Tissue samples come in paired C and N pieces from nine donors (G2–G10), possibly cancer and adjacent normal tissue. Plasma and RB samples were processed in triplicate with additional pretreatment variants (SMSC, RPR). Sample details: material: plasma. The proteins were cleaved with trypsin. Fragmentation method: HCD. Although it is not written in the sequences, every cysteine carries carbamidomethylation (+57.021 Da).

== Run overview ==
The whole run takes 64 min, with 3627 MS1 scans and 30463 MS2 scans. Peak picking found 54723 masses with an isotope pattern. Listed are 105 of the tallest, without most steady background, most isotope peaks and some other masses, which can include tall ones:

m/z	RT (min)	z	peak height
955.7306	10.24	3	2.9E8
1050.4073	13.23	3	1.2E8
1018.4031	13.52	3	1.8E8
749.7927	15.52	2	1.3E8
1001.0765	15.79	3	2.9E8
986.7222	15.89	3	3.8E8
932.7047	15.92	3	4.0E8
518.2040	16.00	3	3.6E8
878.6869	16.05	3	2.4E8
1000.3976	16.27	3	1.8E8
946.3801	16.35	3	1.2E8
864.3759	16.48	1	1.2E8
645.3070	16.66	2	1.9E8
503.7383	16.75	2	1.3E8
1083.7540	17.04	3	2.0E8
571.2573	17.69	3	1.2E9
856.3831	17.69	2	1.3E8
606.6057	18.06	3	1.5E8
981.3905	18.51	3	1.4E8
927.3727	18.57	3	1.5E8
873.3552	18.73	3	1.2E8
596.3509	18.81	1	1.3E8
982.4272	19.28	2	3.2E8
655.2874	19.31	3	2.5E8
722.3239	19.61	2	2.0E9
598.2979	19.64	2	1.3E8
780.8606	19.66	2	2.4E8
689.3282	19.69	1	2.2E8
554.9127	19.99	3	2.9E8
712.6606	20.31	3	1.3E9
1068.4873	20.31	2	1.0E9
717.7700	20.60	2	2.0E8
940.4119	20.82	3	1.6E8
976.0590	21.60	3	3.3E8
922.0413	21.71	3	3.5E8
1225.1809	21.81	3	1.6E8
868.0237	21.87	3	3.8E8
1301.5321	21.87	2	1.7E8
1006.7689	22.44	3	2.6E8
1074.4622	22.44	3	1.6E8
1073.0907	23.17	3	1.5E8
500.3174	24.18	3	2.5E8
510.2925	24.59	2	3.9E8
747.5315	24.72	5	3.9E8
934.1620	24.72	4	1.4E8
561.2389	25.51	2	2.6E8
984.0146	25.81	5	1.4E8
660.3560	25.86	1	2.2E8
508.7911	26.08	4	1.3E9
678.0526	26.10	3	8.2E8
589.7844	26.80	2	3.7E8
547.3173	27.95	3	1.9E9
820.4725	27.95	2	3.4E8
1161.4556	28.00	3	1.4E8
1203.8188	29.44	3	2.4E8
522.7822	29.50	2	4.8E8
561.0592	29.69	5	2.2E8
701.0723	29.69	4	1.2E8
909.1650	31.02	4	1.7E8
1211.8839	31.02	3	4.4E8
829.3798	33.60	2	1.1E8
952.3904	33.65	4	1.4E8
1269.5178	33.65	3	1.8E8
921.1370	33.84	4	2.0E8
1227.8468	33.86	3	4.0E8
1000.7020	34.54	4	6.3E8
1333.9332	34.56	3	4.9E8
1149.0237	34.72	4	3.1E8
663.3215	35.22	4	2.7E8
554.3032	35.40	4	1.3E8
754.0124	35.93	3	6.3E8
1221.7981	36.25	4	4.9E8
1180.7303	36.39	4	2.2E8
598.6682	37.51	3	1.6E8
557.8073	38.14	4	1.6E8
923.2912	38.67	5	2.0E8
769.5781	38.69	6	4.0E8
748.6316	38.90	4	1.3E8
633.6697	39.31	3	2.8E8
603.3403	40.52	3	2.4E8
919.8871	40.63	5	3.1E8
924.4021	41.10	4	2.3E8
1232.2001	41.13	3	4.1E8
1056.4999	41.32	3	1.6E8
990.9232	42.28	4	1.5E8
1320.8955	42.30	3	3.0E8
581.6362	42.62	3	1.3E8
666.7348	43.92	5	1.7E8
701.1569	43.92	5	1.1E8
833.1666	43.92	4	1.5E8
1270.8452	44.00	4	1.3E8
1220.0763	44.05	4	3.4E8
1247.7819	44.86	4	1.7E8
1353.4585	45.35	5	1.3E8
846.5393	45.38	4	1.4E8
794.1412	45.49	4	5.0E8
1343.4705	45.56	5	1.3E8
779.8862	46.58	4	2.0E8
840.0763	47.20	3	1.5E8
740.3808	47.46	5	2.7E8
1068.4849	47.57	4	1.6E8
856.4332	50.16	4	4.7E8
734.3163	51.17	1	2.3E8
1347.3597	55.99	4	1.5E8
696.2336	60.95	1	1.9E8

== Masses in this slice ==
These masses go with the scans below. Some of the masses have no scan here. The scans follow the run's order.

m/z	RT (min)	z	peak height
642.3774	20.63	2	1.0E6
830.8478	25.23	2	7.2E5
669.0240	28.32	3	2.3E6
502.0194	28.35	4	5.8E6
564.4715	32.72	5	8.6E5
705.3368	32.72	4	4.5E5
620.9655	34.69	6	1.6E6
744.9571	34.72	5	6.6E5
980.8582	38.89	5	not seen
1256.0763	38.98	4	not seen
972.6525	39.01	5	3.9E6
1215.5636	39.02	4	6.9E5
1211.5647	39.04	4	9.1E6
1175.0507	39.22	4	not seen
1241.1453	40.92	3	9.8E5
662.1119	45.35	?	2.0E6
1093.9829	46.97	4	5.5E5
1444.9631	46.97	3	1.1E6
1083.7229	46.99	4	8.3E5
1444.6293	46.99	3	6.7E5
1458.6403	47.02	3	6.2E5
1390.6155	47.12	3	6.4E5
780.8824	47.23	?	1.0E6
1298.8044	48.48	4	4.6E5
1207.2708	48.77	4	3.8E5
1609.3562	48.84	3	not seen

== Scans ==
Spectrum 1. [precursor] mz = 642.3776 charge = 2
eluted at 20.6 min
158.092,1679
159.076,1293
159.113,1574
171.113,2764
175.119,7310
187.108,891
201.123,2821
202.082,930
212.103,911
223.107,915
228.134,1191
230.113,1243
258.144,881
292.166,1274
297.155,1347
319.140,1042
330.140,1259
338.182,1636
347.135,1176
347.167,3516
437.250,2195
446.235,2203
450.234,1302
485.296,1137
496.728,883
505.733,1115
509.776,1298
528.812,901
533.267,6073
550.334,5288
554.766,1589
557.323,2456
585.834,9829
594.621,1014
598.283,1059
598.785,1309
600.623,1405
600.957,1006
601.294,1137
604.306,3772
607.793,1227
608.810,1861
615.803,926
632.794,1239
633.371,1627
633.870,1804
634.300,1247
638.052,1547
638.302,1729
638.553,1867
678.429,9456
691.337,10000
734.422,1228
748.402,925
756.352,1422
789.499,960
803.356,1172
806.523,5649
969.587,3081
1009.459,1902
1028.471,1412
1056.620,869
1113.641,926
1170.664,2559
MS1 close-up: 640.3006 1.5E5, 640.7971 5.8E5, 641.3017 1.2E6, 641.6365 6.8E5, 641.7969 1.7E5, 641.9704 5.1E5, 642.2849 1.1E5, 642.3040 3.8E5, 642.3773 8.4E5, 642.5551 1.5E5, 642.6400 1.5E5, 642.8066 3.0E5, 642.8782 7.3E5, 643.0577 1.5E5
Ion assignments:
ion	m/z
y1-NH3	158.09
b2	171.11
y1	175.12
int. GGS	202.08
b3	228.13
int. YK	292.17
b4-H2O	297.16
y2	338.18
y3	437.25
y7²⁺	485.30
y8²⁺	528.81
y4	550.33
y9²⁺	557.32
y10²⁺	585.83
p-H2O²⁺	633.37
p-H2O²⁺ 13C	633.87
y5	678.43
b7	734.42
y6-NH3	789.50
y6	806.52
y7	969.59
y8	1056.62
y9	1113.64
y10	1170.66
Peptide call: IGGSYKKLVYR
Assignment confidence: 99%

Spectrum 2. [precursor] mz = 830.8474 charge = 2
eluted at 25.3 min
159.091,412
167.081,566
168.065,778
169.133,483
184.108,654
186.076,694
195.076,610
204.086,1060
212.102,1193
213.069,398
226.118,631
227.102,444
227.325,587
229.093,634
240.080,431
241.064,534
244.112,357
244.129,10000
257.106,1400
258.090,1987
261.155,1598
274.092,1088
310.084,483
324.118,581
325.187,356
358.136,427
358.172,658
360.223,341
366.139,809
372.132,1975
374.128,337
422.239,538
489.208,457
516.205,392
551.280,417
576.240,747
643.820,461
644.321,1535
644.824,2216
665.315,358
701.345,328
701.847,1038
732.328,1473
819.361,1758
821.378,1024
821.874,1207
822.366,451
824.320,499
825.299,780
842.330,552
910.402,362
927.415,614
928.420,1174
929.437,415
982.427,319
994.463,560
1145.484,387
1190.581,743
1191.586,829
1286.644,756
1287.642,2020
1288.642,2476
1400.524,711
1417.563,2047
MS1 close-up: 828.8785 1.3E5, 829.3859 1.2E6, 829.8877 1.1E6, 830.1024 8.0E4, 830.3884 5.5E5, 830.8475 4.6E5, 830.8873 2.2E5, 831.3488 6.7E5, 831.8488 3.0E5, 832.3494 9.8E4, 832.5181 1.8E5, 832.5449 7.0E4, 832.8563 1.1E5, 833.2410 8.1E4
Ion assignments:
ion	m/z
y2-H2O	226.12
y2-NH3	227.10
b2	229.09
y2	244.13
b3	358.14
y3	358.17
int. PNYN	489.21
b5	516.21
y6	732.33
y7	819.36
b7-H2O	824.32
b7-NH3	825.30
b7	842.33
y8	982.43
y9	1145.48
b12	1417.56
Peptide call: NNEGTYYSPNYNPQ
Assignment confidence: 99%

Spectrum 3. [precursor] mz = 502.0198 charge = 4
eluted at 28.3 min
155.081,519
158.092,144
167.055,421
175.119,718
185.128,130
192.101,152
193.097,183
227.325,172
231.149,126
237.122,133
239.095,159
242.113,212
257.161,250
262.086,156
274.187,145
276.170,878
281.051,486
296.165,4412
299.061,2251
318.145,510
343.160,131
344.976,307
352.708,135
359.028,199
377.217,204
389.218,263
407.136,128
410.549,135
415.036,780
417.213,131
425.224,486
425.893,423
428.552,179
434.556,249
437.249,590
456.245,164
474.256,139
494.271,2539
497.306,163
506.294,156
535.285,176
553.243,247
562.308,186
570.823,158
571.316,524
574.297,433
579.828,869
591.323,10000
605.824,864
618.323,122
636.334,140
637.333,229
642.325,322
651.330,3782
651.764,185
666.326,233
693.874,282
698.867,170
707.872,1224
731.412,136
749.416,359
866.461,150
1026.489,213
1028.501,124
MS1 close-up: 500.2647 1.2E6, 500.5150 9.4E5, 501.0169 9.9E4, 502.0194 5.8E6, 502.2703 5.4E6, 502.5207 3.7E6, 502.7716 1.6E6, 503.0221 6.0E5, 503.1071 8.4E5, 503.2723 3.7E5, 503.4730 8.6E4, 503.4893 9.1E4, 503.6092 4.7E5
Ion assignments:
ion	m/z
int. PG	155.08
y1-NH3	158.09
y1	175.12
y2-NH3	257.16
int. TC	262.09
y2	274.19
b2	276.17
y5²⁺	296.17
int. PGY	318.15
y6²⁺	352.71
b3	377.22
b4-NH3	417.21
b11³⁺	434.56
y3	437.25
y4	494.27
int. TLKY	506.29
b5	535.29
int. KYTC	553.24
b10-H2O²⁺	562.31
b10²⁺	571.32
y5-NH3	574.30
y5	591.32
b6-H2O	618.32
b6	636.33
b11-H2O²⁺	642.33
b11²⁺	651.33
b12-H2O²⁺	698.87
b12²⁺	707.87
b7-H2O	731.41
b7	749.42
Peptide call: FKTGTTLKYTCLPGYVR
Assignment confidence: 99%

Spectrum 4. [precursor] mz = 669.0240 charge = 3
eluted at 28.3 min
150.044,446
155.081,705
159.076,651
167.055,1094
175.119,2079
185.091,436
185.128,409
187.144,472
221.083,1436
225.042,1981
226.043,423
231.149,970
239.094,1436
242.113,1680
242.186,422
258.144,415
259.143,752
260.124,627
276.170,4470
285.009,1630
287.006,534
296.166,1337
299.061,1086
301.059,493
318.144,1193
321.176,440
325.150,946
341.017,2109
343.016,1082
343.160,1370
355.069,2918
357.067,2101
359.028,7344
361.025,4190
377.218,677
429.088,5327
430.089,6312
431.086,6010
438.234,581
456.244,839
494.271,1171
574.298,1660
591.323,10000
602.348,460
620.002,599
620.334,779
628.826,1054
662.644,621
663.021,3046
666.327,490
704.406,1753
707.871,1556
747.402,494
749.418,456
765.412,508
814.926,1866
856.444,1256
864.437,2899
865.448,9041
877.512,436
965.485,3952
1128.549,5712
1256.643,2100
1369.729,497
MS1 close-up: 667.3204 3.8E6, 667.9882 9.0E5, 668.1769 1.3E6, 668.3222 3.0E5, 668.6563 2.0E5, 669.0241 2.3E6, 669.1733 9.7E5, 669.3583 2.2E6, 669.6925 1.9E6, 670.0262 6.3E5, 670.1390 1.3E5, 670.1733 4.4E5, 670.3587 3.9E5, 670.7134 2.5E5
Same neutral mass as scan 3, in a different charge state and at about the same time. The peaks in common include scan 3's b2, b3, b7, b12²⁺, y1, y4, y5 and y5²⁺.
Ion assignments:
ion	m/z
int. PG	155.08
int. TG	159.08
y1	175.12
int. TGT-H2O	242.11
int. LK	242.19
b2-NH3	259.14
int. TGT	260.12
b2	276.17
y5²⁺	296.17
int. PGY	318.14
b3	377.22
y4	494.27
y5-NH3	574.30
y5	591.32
y16³⁺	620.00
y16³⁺ 13C	620.33
y10²⁺	628.83
p-H2O³⁺	663.02
y6	704.41
b12²⁺	707.87
b7	749.42
y14²⁺	814.93
y15-H2O²⁺	856.44
y7	864.44
y15²⁺	865.45
b8	877.51
y8	965.49
y9	1128.55
y10	1256.64
y11	1369.73
Peptide call: FKTGTTLKYTCLPGYVR
Assignment confidence: 99%

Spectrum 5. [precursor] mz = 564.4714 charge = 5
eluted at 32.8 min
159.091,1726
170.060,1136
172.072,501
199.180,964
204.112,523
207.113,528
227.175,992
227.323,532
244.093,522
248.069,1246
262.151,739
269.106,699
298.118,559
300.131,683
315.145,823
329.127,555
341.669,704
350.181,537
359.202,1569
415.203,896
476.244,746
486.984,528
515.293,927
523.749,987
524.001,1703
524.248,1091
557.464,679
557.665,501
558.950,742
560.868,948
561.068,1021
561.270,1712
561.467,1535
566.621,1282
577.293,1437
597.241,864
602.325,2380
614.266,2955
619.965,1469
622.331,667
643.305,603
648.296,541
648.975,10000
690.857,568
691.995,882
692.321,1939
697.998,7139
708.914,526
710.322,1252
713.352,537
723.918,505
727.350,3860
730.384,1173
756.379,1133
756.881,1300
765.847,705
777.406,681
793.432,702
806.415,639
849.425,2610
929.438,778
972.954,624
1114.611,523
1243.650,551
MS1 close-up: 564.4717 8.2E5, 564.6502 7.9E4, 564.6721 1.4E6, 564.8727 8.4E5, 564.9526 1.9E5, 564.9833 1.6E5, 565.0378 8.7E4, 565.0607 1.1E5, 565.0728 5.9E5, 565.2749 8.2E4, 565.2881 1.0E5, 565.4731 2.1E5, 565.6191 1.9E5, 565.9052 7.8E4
Ion assignments:
ion	m/z
imm(W)	159.09
int. GN	172.07
int. SC	248.07
int. MH	269.11
b2-NH3	298.12
int. QGN	300.13
b2	315.15
p-H2O⁵⁺	560.87
p-NH3⁵⁺	561.07
p-NH3⁵⁺ 13C	561.27
p-NH3⁵⁺ 13C2	561.47
y14³⁺	566.62
b5-NH3	597.24
b5	614.27
y15³⁺	619.97
y10²⁺	622.33
y16³⁺	648.98
y11²⁺	690.86
y17³⁺	698.00
b6-NH3	710.32
b6	727.35
y12²⁺	756.38
y12²⁺ 13C	756.88
y6	793.43
y14²⁺	849.43
y15²⁺	929.44
y16²⁺	972.95
y9	1114.61
y10	1243.65
Peptide call: WQQGNIFSCSVMHEALHNRFTQK
Assignment confidence: 99%

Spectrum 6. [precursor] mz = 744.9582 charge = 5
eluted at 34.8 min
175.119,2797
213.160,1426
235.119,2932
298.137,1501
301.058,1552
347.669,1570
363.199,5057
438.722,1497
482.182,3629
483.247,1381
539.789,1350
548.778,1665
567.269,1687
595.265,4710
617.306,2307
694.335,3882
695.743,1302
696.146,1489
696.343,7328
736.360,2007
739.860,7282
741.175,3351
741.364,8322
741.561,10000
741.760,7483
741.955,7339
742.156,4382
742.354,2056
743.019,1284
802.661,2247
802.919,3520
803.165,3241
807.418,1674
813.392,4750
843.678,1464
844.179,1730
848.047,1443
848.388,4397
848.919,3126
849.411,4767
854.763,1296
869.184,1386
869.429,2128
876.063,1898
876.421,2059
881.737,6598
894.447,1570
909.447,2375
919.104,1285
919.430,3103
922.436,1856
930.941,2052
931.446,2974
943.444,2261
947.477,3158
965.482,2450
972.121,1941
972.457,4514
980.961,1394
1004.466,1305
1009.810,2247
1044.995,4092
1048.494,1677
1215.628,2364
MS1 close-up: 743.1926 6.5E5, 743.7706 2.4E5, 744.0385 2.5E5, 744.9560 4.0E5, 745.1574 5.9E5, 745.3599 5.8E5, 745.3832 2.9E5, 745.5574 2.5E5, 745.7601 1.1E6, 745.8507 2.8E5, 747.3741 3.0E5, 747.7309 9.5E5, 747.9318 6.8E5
Ion assignments:
ion	m/z
y1	175.12
int. LV	213.16
int. PH	235.12
b5²⁺	298.14
b6²⁺	347.67
y3	363.20
b8-H2O²⁺	438.72
b4	482.18
b9²⁺	483.25
b10²⁺	539.79
y8²⁺	548.78
a5	567.27
b5	595.27
y9²⁺	617.31
b6	694.34
y11²⁺	696.34
y12²⁺	739.86
b7	807.42
y13²⁺	813.39
y22³⁺	848.05
y14²⁺	848.92
y23³⁺	881.74
b8	894.45
y24³⁺	919.43
b18-H2O²⁺	922.44
p⁴⁺	930.94
b18²⁺	931.45
b9-H2O	947.48
b9	965.48
y26³⁺	972.12
y16-NH3²⁺	972.46
y16²⁺	980.96
b19-NH3²⁺	1004.47
y27³⁺	1009.81
y18²⁺	1045.00
b20²⁺	1048.49
Peptide call: CSPHLVLSALTSDNHGATYAFSGTHYWRLDTSR
Assignment confidence: 99%

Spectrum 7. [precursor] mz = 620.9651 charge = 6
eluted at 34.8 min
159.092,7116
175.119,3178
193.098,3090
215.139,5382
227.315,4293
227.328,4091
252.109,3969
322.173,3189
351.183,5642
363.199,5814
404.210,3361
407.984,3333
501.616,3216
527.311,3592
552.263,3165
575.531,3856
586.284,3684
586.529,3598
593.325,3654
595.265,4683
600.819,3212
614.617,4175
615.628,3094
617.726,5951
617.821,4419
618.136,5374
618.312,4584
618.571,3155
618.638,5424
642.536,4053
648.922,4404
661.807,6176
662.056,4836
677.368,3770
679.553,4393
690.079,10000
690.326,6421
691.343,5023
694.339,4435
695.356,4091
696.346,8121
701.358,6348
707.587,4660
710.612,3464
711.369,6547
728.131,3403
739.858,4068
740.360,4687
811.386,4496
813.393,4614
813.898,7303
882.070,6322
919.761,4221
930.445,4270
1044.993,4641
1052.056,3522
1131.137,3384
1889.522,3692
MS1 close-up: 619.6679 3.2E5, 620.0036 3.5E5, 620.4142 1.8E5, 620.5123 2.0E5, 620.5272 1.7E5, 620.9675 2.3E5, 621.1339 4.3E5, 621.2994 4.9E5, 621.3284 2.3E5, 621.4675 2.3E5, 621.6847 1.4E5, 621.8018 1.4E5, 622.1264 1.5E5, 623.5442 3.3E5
Same neutral mass as scan 6, at another charge and at about the same time. Shared peaks include scan 6's b5, b6, y1, y3, y11²⁺, y12²⁺, y13²⁺ and y18²⁺.
Ion assignments:
ion	m/z
imm(W)	159.09
y1	175.12
y3	363.20
b7²⁺	404.21
b5	595.27
p-NH3⁶⁺	618.14
b13²⁺	691.34
b6	694.34
y11²⁺	696.35
y12²⁺	739.86
y12²⁺ 13C	740.36
y13²⁺	813.39
y13²⁺ 13C	813.90
y15²⁺	930.45
y18²⁺	1044.99
Peptide call: CSPHLVLSALTSDNHGATYAFSGTHYWRLDTSR
Assignment confidence: 90%

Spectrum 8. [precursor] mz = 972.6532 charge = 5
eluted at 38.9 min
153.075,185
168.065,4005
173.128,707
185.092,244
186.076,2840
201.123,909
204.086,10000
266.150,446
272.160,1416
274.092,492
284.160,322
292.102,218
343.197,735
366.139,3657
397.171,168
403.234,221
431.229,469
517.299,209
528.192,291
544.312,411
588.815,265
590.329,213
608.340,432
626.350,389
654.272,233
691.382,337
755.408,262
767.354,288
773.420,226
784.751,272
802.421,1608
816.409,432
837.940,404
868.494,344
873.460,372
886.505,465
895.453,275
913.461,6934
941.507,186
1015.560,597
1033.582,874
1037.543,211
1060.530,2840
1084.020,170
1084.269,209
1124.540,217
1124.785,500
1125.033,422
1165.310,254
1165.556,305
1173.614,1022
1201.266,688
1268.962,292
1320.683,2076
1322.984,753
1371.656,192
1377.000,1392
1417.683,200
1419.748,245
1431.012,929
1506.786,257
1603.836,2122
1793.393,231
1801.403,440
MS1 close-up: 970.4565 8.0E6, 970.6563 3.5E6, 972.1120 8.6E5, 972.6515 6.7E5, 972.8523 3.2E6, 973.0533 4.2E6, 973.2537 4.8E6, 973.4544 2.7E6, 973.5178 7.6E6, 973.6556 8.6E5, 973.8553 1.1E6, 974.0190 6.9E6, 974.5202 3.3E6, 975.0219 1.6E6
Ion assignments: none
Peptide call: none found

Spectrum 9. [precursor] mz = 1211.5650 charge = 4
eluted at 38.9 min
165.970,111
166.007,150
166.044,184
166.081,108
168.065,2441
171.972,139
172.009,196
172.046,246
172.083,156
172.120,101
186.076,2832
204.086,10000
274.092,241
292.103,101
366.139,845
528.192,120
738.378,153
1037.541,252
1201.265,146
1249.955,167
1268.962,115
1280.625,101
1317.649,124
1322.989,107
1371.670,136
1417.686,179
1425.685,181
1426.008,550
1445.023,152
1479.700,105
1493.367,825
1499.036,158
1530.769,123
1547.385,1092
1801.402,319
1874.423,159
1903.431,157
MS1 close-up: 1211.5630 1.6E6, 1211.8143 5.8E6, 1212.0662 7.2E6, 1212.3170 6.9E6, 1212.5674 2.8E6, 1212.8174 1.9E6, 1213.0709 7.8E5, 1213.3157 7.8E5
Ion assignments: none
Peptide call: unassigned

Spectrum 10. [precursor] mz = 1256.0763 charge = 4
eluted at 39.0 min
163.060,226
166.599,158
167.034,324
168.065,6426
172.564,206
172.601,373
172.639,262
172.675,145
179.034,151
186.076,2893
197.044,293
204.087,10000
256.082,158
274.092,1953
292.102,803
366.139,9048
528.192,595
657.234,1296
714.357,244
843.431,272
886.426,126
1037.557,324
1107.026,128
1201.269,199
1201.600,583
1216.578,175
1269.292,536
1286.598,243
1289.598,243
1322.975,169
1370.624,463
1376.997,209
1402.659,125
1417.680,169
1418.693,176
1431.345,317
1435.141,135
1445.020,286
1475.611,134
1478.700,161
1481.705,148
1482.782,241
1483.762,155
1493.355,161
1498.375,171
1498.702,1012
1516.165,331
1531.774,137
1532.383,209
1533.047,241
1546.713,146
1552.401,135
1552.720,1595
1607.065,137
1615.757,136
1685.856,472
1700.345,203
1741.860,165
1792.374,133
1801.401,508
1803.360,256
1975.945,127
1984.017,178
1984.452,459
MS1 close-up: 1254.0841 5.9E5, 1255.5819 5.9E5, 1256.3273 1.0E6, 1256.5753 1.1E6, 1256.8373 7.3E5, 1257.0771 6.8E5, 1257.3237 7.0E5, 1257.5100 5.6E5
Ion assignments: none
Peptide call: no confident match

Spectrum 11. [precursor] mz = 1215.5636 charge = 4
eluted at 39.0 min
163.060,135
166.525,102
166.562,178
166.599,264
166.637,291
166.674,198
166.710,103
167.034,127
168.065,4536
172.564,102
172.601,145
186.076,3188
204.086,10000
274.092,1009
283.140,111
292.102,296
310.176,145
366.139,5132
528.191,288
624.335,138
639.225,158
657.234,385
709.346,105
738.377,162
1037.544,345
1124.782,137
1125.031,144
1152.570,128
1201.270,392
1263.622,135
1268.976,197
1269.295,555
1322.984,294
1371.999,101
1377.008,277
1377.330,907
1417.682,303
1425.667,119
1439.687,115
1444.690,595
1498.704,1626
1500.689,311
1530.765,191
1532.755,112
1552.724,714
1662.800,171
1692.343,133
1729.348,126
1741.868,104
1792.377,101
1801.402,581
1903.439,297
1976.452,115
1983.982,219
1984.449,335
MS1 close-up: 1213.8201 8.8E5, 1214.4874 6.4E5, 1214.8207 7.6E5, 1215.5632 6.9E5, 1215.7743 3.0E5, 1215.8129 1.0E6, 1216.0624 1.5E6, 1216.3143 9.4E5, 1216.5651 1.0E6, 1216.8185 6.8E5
Ion assignments:
ion	m/z
oxonium HexNAc-2H2O	168.07
oxonium HexNAc-H2O	186.08
oxonium HexNAc	204.09
y2	310.18
oxonium HexHexNAc	366.14
oxonium Hex2HexNAc	528.19
y5	624.34
y11²⁺	709.35
y6	738.38
y8	1037.54
y9	1152.57
Y1³⁺	1201.27
Y3³⁺	1322.98
y11	1417.68
y12	1530.77
Y1²⁺	1801.40
Peptide call: EEQYNSTYRVVSVLTVLHQDWLNGKEYK with an N-glycan of about 1461 Da, composition not settled
Assignment confidence: 90%

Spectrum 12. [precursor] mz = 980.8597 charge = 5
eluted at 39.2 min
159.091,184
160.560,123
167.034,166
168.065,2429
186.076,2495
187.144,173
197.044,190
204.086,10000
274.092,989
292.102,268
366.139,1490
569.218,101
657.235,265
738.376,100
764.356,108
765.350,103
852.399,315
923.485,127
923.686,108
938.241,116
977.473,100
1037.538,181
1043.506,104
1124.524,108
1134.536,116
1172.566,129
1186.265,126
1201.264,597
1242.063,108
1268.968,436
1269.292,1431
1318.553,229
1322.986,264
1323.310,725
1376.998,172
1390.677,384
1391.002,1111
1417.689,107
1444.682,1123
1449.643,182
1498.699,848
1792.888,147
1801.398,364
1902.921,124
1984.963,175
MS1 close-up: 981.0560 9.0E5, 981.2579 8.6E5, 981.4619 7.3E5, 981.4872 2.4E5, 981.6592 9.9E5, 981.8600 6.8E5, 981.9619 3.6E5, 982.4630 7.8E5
Ion assignments: none
Peptide call: unassigned

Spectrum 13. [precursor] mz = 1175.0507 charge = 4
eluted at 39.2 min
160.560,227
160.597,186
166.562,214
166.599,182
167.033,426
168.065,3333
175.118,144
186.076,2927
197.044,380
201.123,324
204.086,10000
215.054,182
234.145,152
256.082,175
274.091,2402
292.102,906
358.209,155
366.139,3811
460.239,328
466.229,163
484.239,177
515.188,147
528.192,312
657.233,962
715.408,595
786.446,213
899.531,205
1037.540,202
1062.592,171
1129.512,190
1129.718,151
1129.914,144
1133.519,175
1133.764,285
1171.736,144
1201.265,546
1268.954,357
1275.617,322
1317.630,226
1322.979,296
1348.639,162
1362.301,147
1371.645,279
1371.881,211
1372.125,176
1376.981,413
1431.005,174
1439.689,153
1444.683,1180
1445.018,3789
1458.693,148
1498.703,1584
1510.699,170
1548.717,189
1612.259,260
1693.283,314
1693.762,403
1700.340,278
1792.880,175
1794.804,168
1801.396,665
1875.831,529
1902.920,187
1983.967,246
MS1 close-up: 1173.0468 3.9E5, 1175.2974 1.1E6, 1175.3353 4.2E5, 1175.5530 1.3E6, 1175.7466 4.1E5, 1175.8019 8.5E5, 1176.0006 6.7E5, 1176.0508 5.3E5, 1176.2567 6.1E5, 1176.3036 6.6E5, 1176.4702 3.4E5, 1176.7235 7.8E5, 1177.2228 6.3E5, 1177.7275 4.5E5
Ion assignments: none
Peptide call: unidentified

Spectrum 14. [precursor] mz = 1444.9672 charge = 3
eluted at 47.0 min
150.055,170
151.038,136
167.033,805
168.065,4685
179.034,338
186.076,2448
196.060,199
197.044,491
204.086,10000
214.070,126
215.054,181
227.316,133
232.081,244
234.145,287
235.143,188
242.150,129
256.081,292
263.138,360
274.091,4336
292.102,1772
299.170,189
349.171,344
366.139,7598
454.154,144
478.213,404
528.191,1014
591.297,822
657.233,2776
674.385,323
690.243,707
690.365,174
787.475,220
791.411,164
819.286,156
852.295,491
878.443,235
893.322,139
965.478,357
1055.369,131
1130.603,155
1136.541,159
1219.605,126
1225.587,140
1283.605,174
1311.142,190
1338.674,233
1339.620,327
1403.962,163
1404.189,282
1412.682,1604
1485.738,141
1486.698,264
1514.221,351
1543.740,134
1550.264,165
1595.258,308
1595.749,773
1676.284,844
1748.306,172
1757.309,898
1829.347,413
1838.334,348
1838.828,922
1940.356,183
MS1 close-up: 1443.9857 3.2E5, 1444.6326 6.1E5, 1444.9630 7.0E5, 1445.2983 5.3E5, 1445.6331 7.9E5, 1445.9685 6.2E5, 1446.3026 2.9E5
Ion assignments:
ion	m/z
oxonium HexNAc-2H2O	168.07
oxonium HexNAc-H2O	186.08
oxonium HexNAc	204.09
y2	234.15
a2	235.14
int. LQ	242.15
b2	263.14
oxonium NeuAc-H2O	274.09
oxonium NeuAc	292.10
int. LQG	299.17
y3	349.17
oxonium HexHexNAc	366.14
y4	478.21
oxonium Hex2HexNAc	528.19
y5	591.30
oxonium HexHexNAcNeuAc	657.23
b6	674.39
y6	690.37
b7	787.48
y7	791.41
y8	878.44
y9	965.48
y11	1136.54
b10	1225.59
y12	1283.61
Y0²⁺	1311.14
b11	1338.67
Y1²⁺	1412.68
b12	1485.74
Y2²⁺	1514.22
Y3²⁺	1595.26
Y3²⁺ 13C	1595.75
Y4²⁺	1676.28
Y5²⁺	1757.31
Peptide call: VYLQGLIDCYLFGN(+1710.60)SSTVLEDSK at M+1
Assignment confidence: 90%

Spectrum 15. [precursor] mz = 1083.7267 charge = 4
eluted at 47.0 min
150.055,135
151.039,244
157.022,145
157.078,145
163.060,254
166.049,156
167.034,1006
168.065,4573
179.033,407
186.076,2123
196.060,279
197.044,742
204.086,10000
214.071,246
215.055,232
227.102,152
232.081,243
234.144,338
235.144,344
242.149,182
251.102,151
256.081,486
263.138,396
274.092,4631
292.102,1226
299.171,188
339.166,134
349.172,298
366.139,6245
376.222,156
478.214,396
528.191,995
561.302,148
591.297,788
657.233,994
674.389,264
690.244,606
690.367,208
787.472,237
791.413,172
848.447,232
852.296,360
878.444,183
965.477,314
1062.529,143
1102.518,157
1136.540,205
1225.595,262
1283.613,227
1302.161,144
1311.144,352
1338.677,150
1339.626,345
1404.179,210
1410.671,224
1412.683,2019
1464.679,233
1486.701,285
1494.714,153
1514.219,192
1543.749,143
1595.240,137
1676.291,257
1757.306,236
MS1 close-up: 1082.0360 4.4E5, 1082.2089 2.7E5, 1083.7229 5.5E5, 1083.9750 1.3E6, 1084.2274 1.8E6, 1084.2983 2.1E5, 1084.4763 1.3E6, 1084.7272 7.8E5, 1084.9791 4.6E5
Ion assignments:
ion	m/z
oxonium HexNAc-2H2O	168.07
oxonium HexNAc-H2O	186.08
oxonium HexNAc	204.09
y2	234.14
a2	235.14
int. LQ	242.15
b2	263.14
oxonium NeuAc-H2O	274.09
oxonium NeuAc	292.10
int. LQG	299.17
y3	349.17
oxonium HexHexNAc	366.14
b3	376.22
y4	478.21
oxonium Hex2HexNAc	528.19
b5	561.30
y5	591.30
oxonium HexHexNAcNeuAc	657.23
b6	674.39
y6	690.37
b7	787.47
y7	791.41
y8	878.44
y9	965.48
b9	1062.53
y11	1136.54
b10	1225.60
y12	1283.61
Y0²⁺	1311.14
b11	1338.68
Y1²⁺	1412.68
Y2²⁺	1514.22
Y3²⁺	1595.24
Y5²⁺	1757.31
Peptide call: VYLQGLIDCYLFGN(+1710.60)SSTVLEDSK
Assignment confidence: 90%

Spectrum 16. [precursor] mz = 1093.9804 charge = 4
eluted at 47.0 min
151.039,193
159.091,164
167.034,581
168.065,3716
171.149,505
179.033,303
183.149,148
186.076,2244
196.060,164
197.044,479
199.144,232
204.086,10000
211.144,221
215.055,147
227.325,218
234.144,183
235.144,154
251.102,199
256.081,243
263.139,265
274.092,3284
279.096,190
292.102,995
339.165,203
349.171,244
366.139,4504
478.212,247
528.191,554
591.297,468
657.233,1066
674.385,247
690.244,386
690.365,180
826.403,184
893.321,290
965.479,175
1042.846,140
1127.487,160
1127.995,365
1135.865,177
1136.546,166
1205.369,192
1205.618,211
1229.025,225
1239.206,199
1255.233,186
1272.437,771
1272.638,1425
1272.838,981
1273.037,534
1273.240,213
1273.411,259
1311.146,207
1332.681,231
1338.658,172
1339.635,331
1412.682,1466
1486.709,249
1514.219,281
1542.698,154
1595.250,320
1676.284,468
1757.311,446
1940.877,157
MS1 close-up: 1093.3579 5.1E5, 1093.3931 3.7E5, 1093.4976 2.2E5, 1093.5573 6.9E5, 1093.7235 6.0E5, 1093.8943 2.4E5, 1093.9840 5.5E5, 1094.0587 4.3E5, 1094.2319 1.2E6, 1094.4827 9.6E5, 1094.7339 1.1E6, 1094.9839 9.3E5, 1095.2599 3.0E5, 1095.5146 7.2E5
Ion assignments:
ion	m/z
oxonium HexNAc-2H2O	168.07
oxonium HexNAc-H2O	186.08
oxonium HexNAc	204.09
y2	234.14
a2	235.14
b2	263.14
oxonium NeuAc-H2O	274.09
oxonium NeuAc	292.10
y3	349.17
oxonium HexHexNAc	366.14
y4	478.21
oxonium Hex2HexNAc	528.19
y5	591.30
oxonium HexHexNAcNeuAc	657.23
b6	674.39
y6	690.37
y9	965.48
y11	1136.55
Y0²⁺	1311.15
Y1²⁺	1412.68
Y2²⁺	1514.22
Y3²⁺	1595.25
Y4²⁺	1676.28
Y5²⁺	1757.31
Peptide call: VYLQGLIDCYLFGNSSTVLEDSK with an N-glycan of about 1752 Da, composition not settled
Assignment confidence: 90%

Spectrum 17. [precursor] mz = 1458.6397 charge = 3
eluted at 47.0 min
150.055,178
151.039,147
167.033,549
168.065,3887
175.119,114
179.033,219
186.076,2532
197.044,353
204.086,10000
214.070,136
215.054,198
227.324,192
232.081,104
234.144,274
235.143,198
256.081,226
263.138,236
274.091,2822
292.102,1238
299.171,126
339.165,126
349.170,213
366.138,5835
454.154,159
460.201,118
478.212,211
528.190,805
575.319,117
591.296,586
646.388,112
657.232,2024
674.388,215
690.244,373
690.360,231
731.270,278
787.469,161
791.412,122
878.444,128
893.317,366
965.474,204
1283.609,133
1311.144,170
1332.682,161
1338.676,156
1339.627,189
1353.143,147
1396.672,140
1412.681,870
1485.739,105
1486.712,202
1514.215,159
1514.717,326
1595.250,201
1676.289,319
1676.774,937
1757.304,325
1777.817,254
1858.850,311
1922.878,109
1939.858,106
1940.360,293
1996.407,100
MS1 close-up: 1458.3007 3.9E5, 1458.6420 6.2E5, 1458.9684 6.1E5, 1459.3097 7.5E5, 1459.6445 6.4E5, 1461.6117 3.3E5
Ion assignments:
ion	m/z
oxonium HexNAc-2H2O	168.07
oxonium HexNAc-H2O	186.08
oxonium HexNAc	204.09
y2	234.14
a2	235.14
b2	263.14
oxonium NeuAc-H2O	274.09
oxonium NeuAc	292.10
int. LQG	299.17
y3	349.17
oxonium HexHexNAc	366.14
y4-H2O	460.20
y4	478.21
oxonium Hex2HexNAc	528.19
y5	591.30
a6	646.39
oxonium HexHexNAcNeuAc	657.23
b6	674.39
y6	690.36
b7	787.47
y7	791.41
y8	878.44
y9	965.47
y12	1283.61
Y0²⁺	1311.14
b11	1338.68
Y1²⁺	1412.68
b12	1485.74
Y2²⁺	1514.22
Y2²⁺ 13C	1514.72
Y3²⁺	1595.25
Y5²⁺	1757.30
Peptide call: VYLQGLIDCYLFGN(+1751.62)SSTVLEDSK at M+1
Assignment confidence: 90%

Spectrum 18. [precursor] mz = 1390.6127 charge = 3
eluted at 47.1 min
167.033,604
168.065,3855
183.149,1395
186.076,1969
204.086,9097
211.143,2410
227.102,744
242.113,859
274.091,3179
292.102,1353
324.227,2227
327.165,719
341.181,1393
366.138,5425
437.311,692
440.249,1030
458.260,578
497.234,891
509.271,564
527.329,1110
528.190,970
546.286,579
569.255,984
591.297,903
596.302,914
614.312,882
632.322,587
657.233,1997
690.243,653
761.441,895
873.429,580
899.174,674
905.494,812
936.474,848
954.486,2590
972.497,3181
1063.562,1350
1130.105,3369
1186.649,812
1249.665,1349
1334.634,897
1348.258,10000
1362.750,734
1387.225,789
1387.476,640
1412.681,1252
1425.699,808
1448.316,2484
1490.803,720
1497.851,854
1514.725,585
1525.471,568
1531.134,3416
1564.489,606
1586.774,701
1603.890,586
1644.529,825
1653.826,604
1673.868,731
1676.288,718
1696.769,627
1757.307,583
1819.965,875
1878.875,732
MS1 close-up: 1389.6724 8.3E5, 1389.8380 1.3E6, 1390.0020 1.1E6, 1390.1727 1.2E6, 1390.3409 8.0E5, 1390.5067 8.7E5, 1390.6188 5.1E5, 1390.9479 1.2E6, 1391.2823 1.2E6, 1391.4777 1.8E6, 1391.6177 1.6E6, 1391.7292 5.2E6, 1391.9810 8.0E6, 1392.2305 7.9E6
Ion assignments: none
Peptide call: none found

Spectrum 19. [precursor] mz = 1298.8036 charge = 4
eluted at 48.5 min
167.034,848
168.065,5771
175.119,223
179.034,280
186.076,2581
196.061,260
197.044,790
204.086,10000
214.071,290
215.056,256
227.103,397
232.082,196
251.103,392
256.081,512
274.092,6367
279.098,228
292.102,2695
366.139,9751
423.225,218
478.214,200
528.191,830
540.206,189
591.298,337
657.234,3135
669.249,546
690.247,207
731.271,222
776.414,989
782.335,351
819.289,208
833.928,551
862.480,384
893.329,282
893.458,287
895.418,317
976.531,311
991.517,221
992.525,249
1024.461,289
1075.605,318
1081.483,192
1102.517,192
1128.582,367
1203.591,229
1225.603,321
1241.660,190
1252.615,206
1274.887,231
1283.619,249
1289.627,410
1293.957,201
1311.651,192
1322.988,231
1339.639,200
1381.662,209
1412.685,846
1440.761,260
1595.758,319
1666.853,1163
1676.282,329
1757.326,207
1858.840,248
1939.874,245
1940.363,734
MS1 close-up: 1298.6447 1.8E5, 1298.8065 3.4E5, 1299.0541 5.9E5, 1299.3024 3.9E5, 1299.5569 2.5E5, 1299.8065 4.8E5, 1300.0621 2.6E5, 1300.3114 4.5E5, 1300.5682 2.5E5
Ion assignments: none
Peptide call: unidentified

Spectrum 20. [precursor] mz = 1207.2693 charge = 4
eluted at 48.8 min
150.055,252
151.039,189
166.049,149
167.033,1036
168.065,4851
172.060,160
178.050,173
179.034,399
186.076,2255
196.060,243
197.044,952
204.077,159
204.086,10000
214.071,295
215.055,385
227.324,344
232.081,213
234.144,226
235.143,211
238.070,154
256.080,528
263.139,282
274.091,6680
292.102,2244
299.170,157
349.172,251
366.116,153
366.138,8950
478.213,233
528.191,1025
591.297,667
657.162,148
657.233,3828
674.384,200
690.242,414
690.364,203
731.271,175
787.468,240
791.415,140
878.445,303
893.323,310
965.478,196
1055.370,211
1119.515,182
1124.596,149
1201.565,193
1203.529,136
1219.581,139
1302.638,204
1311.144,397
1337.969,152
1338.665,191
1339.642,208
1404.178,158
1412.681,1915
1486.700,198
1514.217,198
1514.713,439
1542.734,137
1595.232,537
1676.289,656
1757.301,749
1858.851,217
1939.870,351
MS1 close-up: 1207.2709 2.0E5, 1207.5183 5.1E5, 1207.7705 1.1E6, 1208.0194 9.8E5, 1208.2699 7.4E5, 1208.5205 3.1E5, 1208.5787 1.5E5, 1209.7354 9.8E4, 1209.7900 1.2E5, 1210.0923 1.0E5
Ion assignments:
ion	m/z
oxonium HexNAc-2H2O	168.07
oxonium HexNAc-H2O	186.08
oxonium HexNAc	204.09
y2	234.14
a2	235.14
b2	263.14
oxonium NeuAc-H2O	274.09
oxonium NeuAc	292.10
int. LQG	299.17
y3	349.17
oxonium HexHexNAc	366.14
y4	478.21
oxonium Hex2HexNAc	528.19
y5	591.30
oxonium HexHexNAcNeuAc	657.23
b6	674.38
y6	690.36
b7	787.47
y7	791.42
y8	878.45
y9	965.48
y11-NH3	1119.52
Y0²⁺	1311.14
b11	1338.67
Y1²⁺	1412.68
Y2²⁺	1514.22
Y2²⁺ 13C	1514.71
y14-NH3	1542.73
Y3²⁺	1595.23
Y5²⁺	1757.30
Peptide call: VYLQGLIDCYLFGN(+2204.77)SSTVLEDSK
Assignment confidence: 90%

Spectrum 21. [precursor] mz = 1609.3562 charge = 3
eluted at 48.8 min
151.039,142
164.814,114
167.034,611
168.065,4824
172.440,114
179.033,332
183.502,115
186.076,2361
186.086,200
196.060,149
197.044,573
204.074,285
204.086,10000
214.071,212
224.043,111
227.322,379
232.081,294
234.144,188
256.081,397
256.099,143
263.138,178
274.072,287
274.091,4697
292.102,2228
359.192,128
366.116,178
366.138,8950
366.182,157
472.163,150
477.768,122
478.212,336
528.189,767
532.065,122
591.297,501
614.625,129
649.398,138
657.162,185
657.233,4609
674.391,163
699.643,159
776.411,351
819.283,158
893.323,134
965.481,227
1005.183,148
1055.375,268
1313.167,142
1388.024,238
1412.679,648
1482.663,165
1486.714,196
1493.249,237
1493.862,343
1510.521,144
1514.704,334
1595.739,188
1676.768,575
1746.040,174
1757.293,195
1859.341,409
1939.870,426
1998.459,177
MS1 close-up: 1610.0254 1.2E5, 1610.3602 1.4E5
Ion assignments:
ion	m/z
oxonium HexNAc-2H2O	168.07
oxonium HexNAc-H2O	186.08
int. QG	186.09
oxonium HexNAc	204.09
y2	234.14
b2	263.14
oxonium NeuAc-H2O	274.09
oxonium NeuAc	292.10
oxonium HexHexNAc	366.14
y4	478.21
oxonium Hex2HexNAc	528.19
y5	591.30
oxonium HexHexNAcNeuAc	657.23
b6	674.39
y9	965.48
Y1²⁺	1412.68
Y5²⁺	1757.29
Peptide call: VYLQGLIDCYLFGN(+2204.77)SSTVLEDSK
Assignment confidence: 90%

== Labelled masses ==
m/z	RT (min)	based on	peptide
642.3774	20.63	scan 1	IGGSYKKLVYR
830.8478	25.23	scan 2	NNEGTYYSPNYNPQ
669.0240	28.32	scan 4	FKTGTTLKYTCLPGYVR
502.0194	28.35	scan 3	FKTGTTLKYTCLPGYVR
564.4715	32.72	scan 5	WQQGNIFSCSVMHEALHNRFTQK
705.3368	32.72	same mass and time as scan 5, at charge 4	WQQGNIFSCSVMHEALHNRFTQK
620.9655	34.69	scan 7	CSPHLVLSALTSDNHGATYAFSGTHYWRLDTSR
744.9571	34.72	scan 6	CSPHLVLSALTSDNHGATYAFSGTHYWRLDTSR
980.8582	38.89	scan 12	unknown
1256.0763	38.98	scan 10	unknown
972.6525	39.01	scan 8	unknown
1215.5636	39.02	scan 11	EEQYNSTYRVVSVLTVLHQDWLNGKEYK with an N-glycan of about 1461 Da, composition not settled
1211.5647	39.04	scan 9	unknown
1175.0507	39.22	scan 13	unknown
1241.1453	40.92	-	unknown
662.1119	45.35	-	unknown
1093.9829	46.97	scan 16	VYLQGLIDCYLFGNSSTVLEDSK plus an N-glycan near 1752 Da; its composition is open
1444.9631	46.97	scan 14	VYLQGLIDCYLFGN(+1710.60)SSTVLEDSK at M+1
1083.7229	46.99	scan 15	VYLQGLIDCYLFGN(+1710.60)SSTVLEDSK
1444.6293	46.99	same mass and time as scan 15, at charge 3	VYLQGLIDCYLFGN(+1710.60)SSTVLEDSK
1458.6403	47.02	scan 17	VYLQGLIDCYLFGN(+1751.62)SSTVLEDSK at M+1
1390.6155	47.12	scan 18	unknown
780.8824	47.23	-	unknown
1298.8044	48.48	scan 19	unknown
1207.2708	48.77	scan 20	VYLQGLIDCYLFGN(+2204.77)SSTVLEDSK
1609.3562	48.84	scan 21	VYLQGLIDCYLFGN(+2204.77)SSTVLEDSK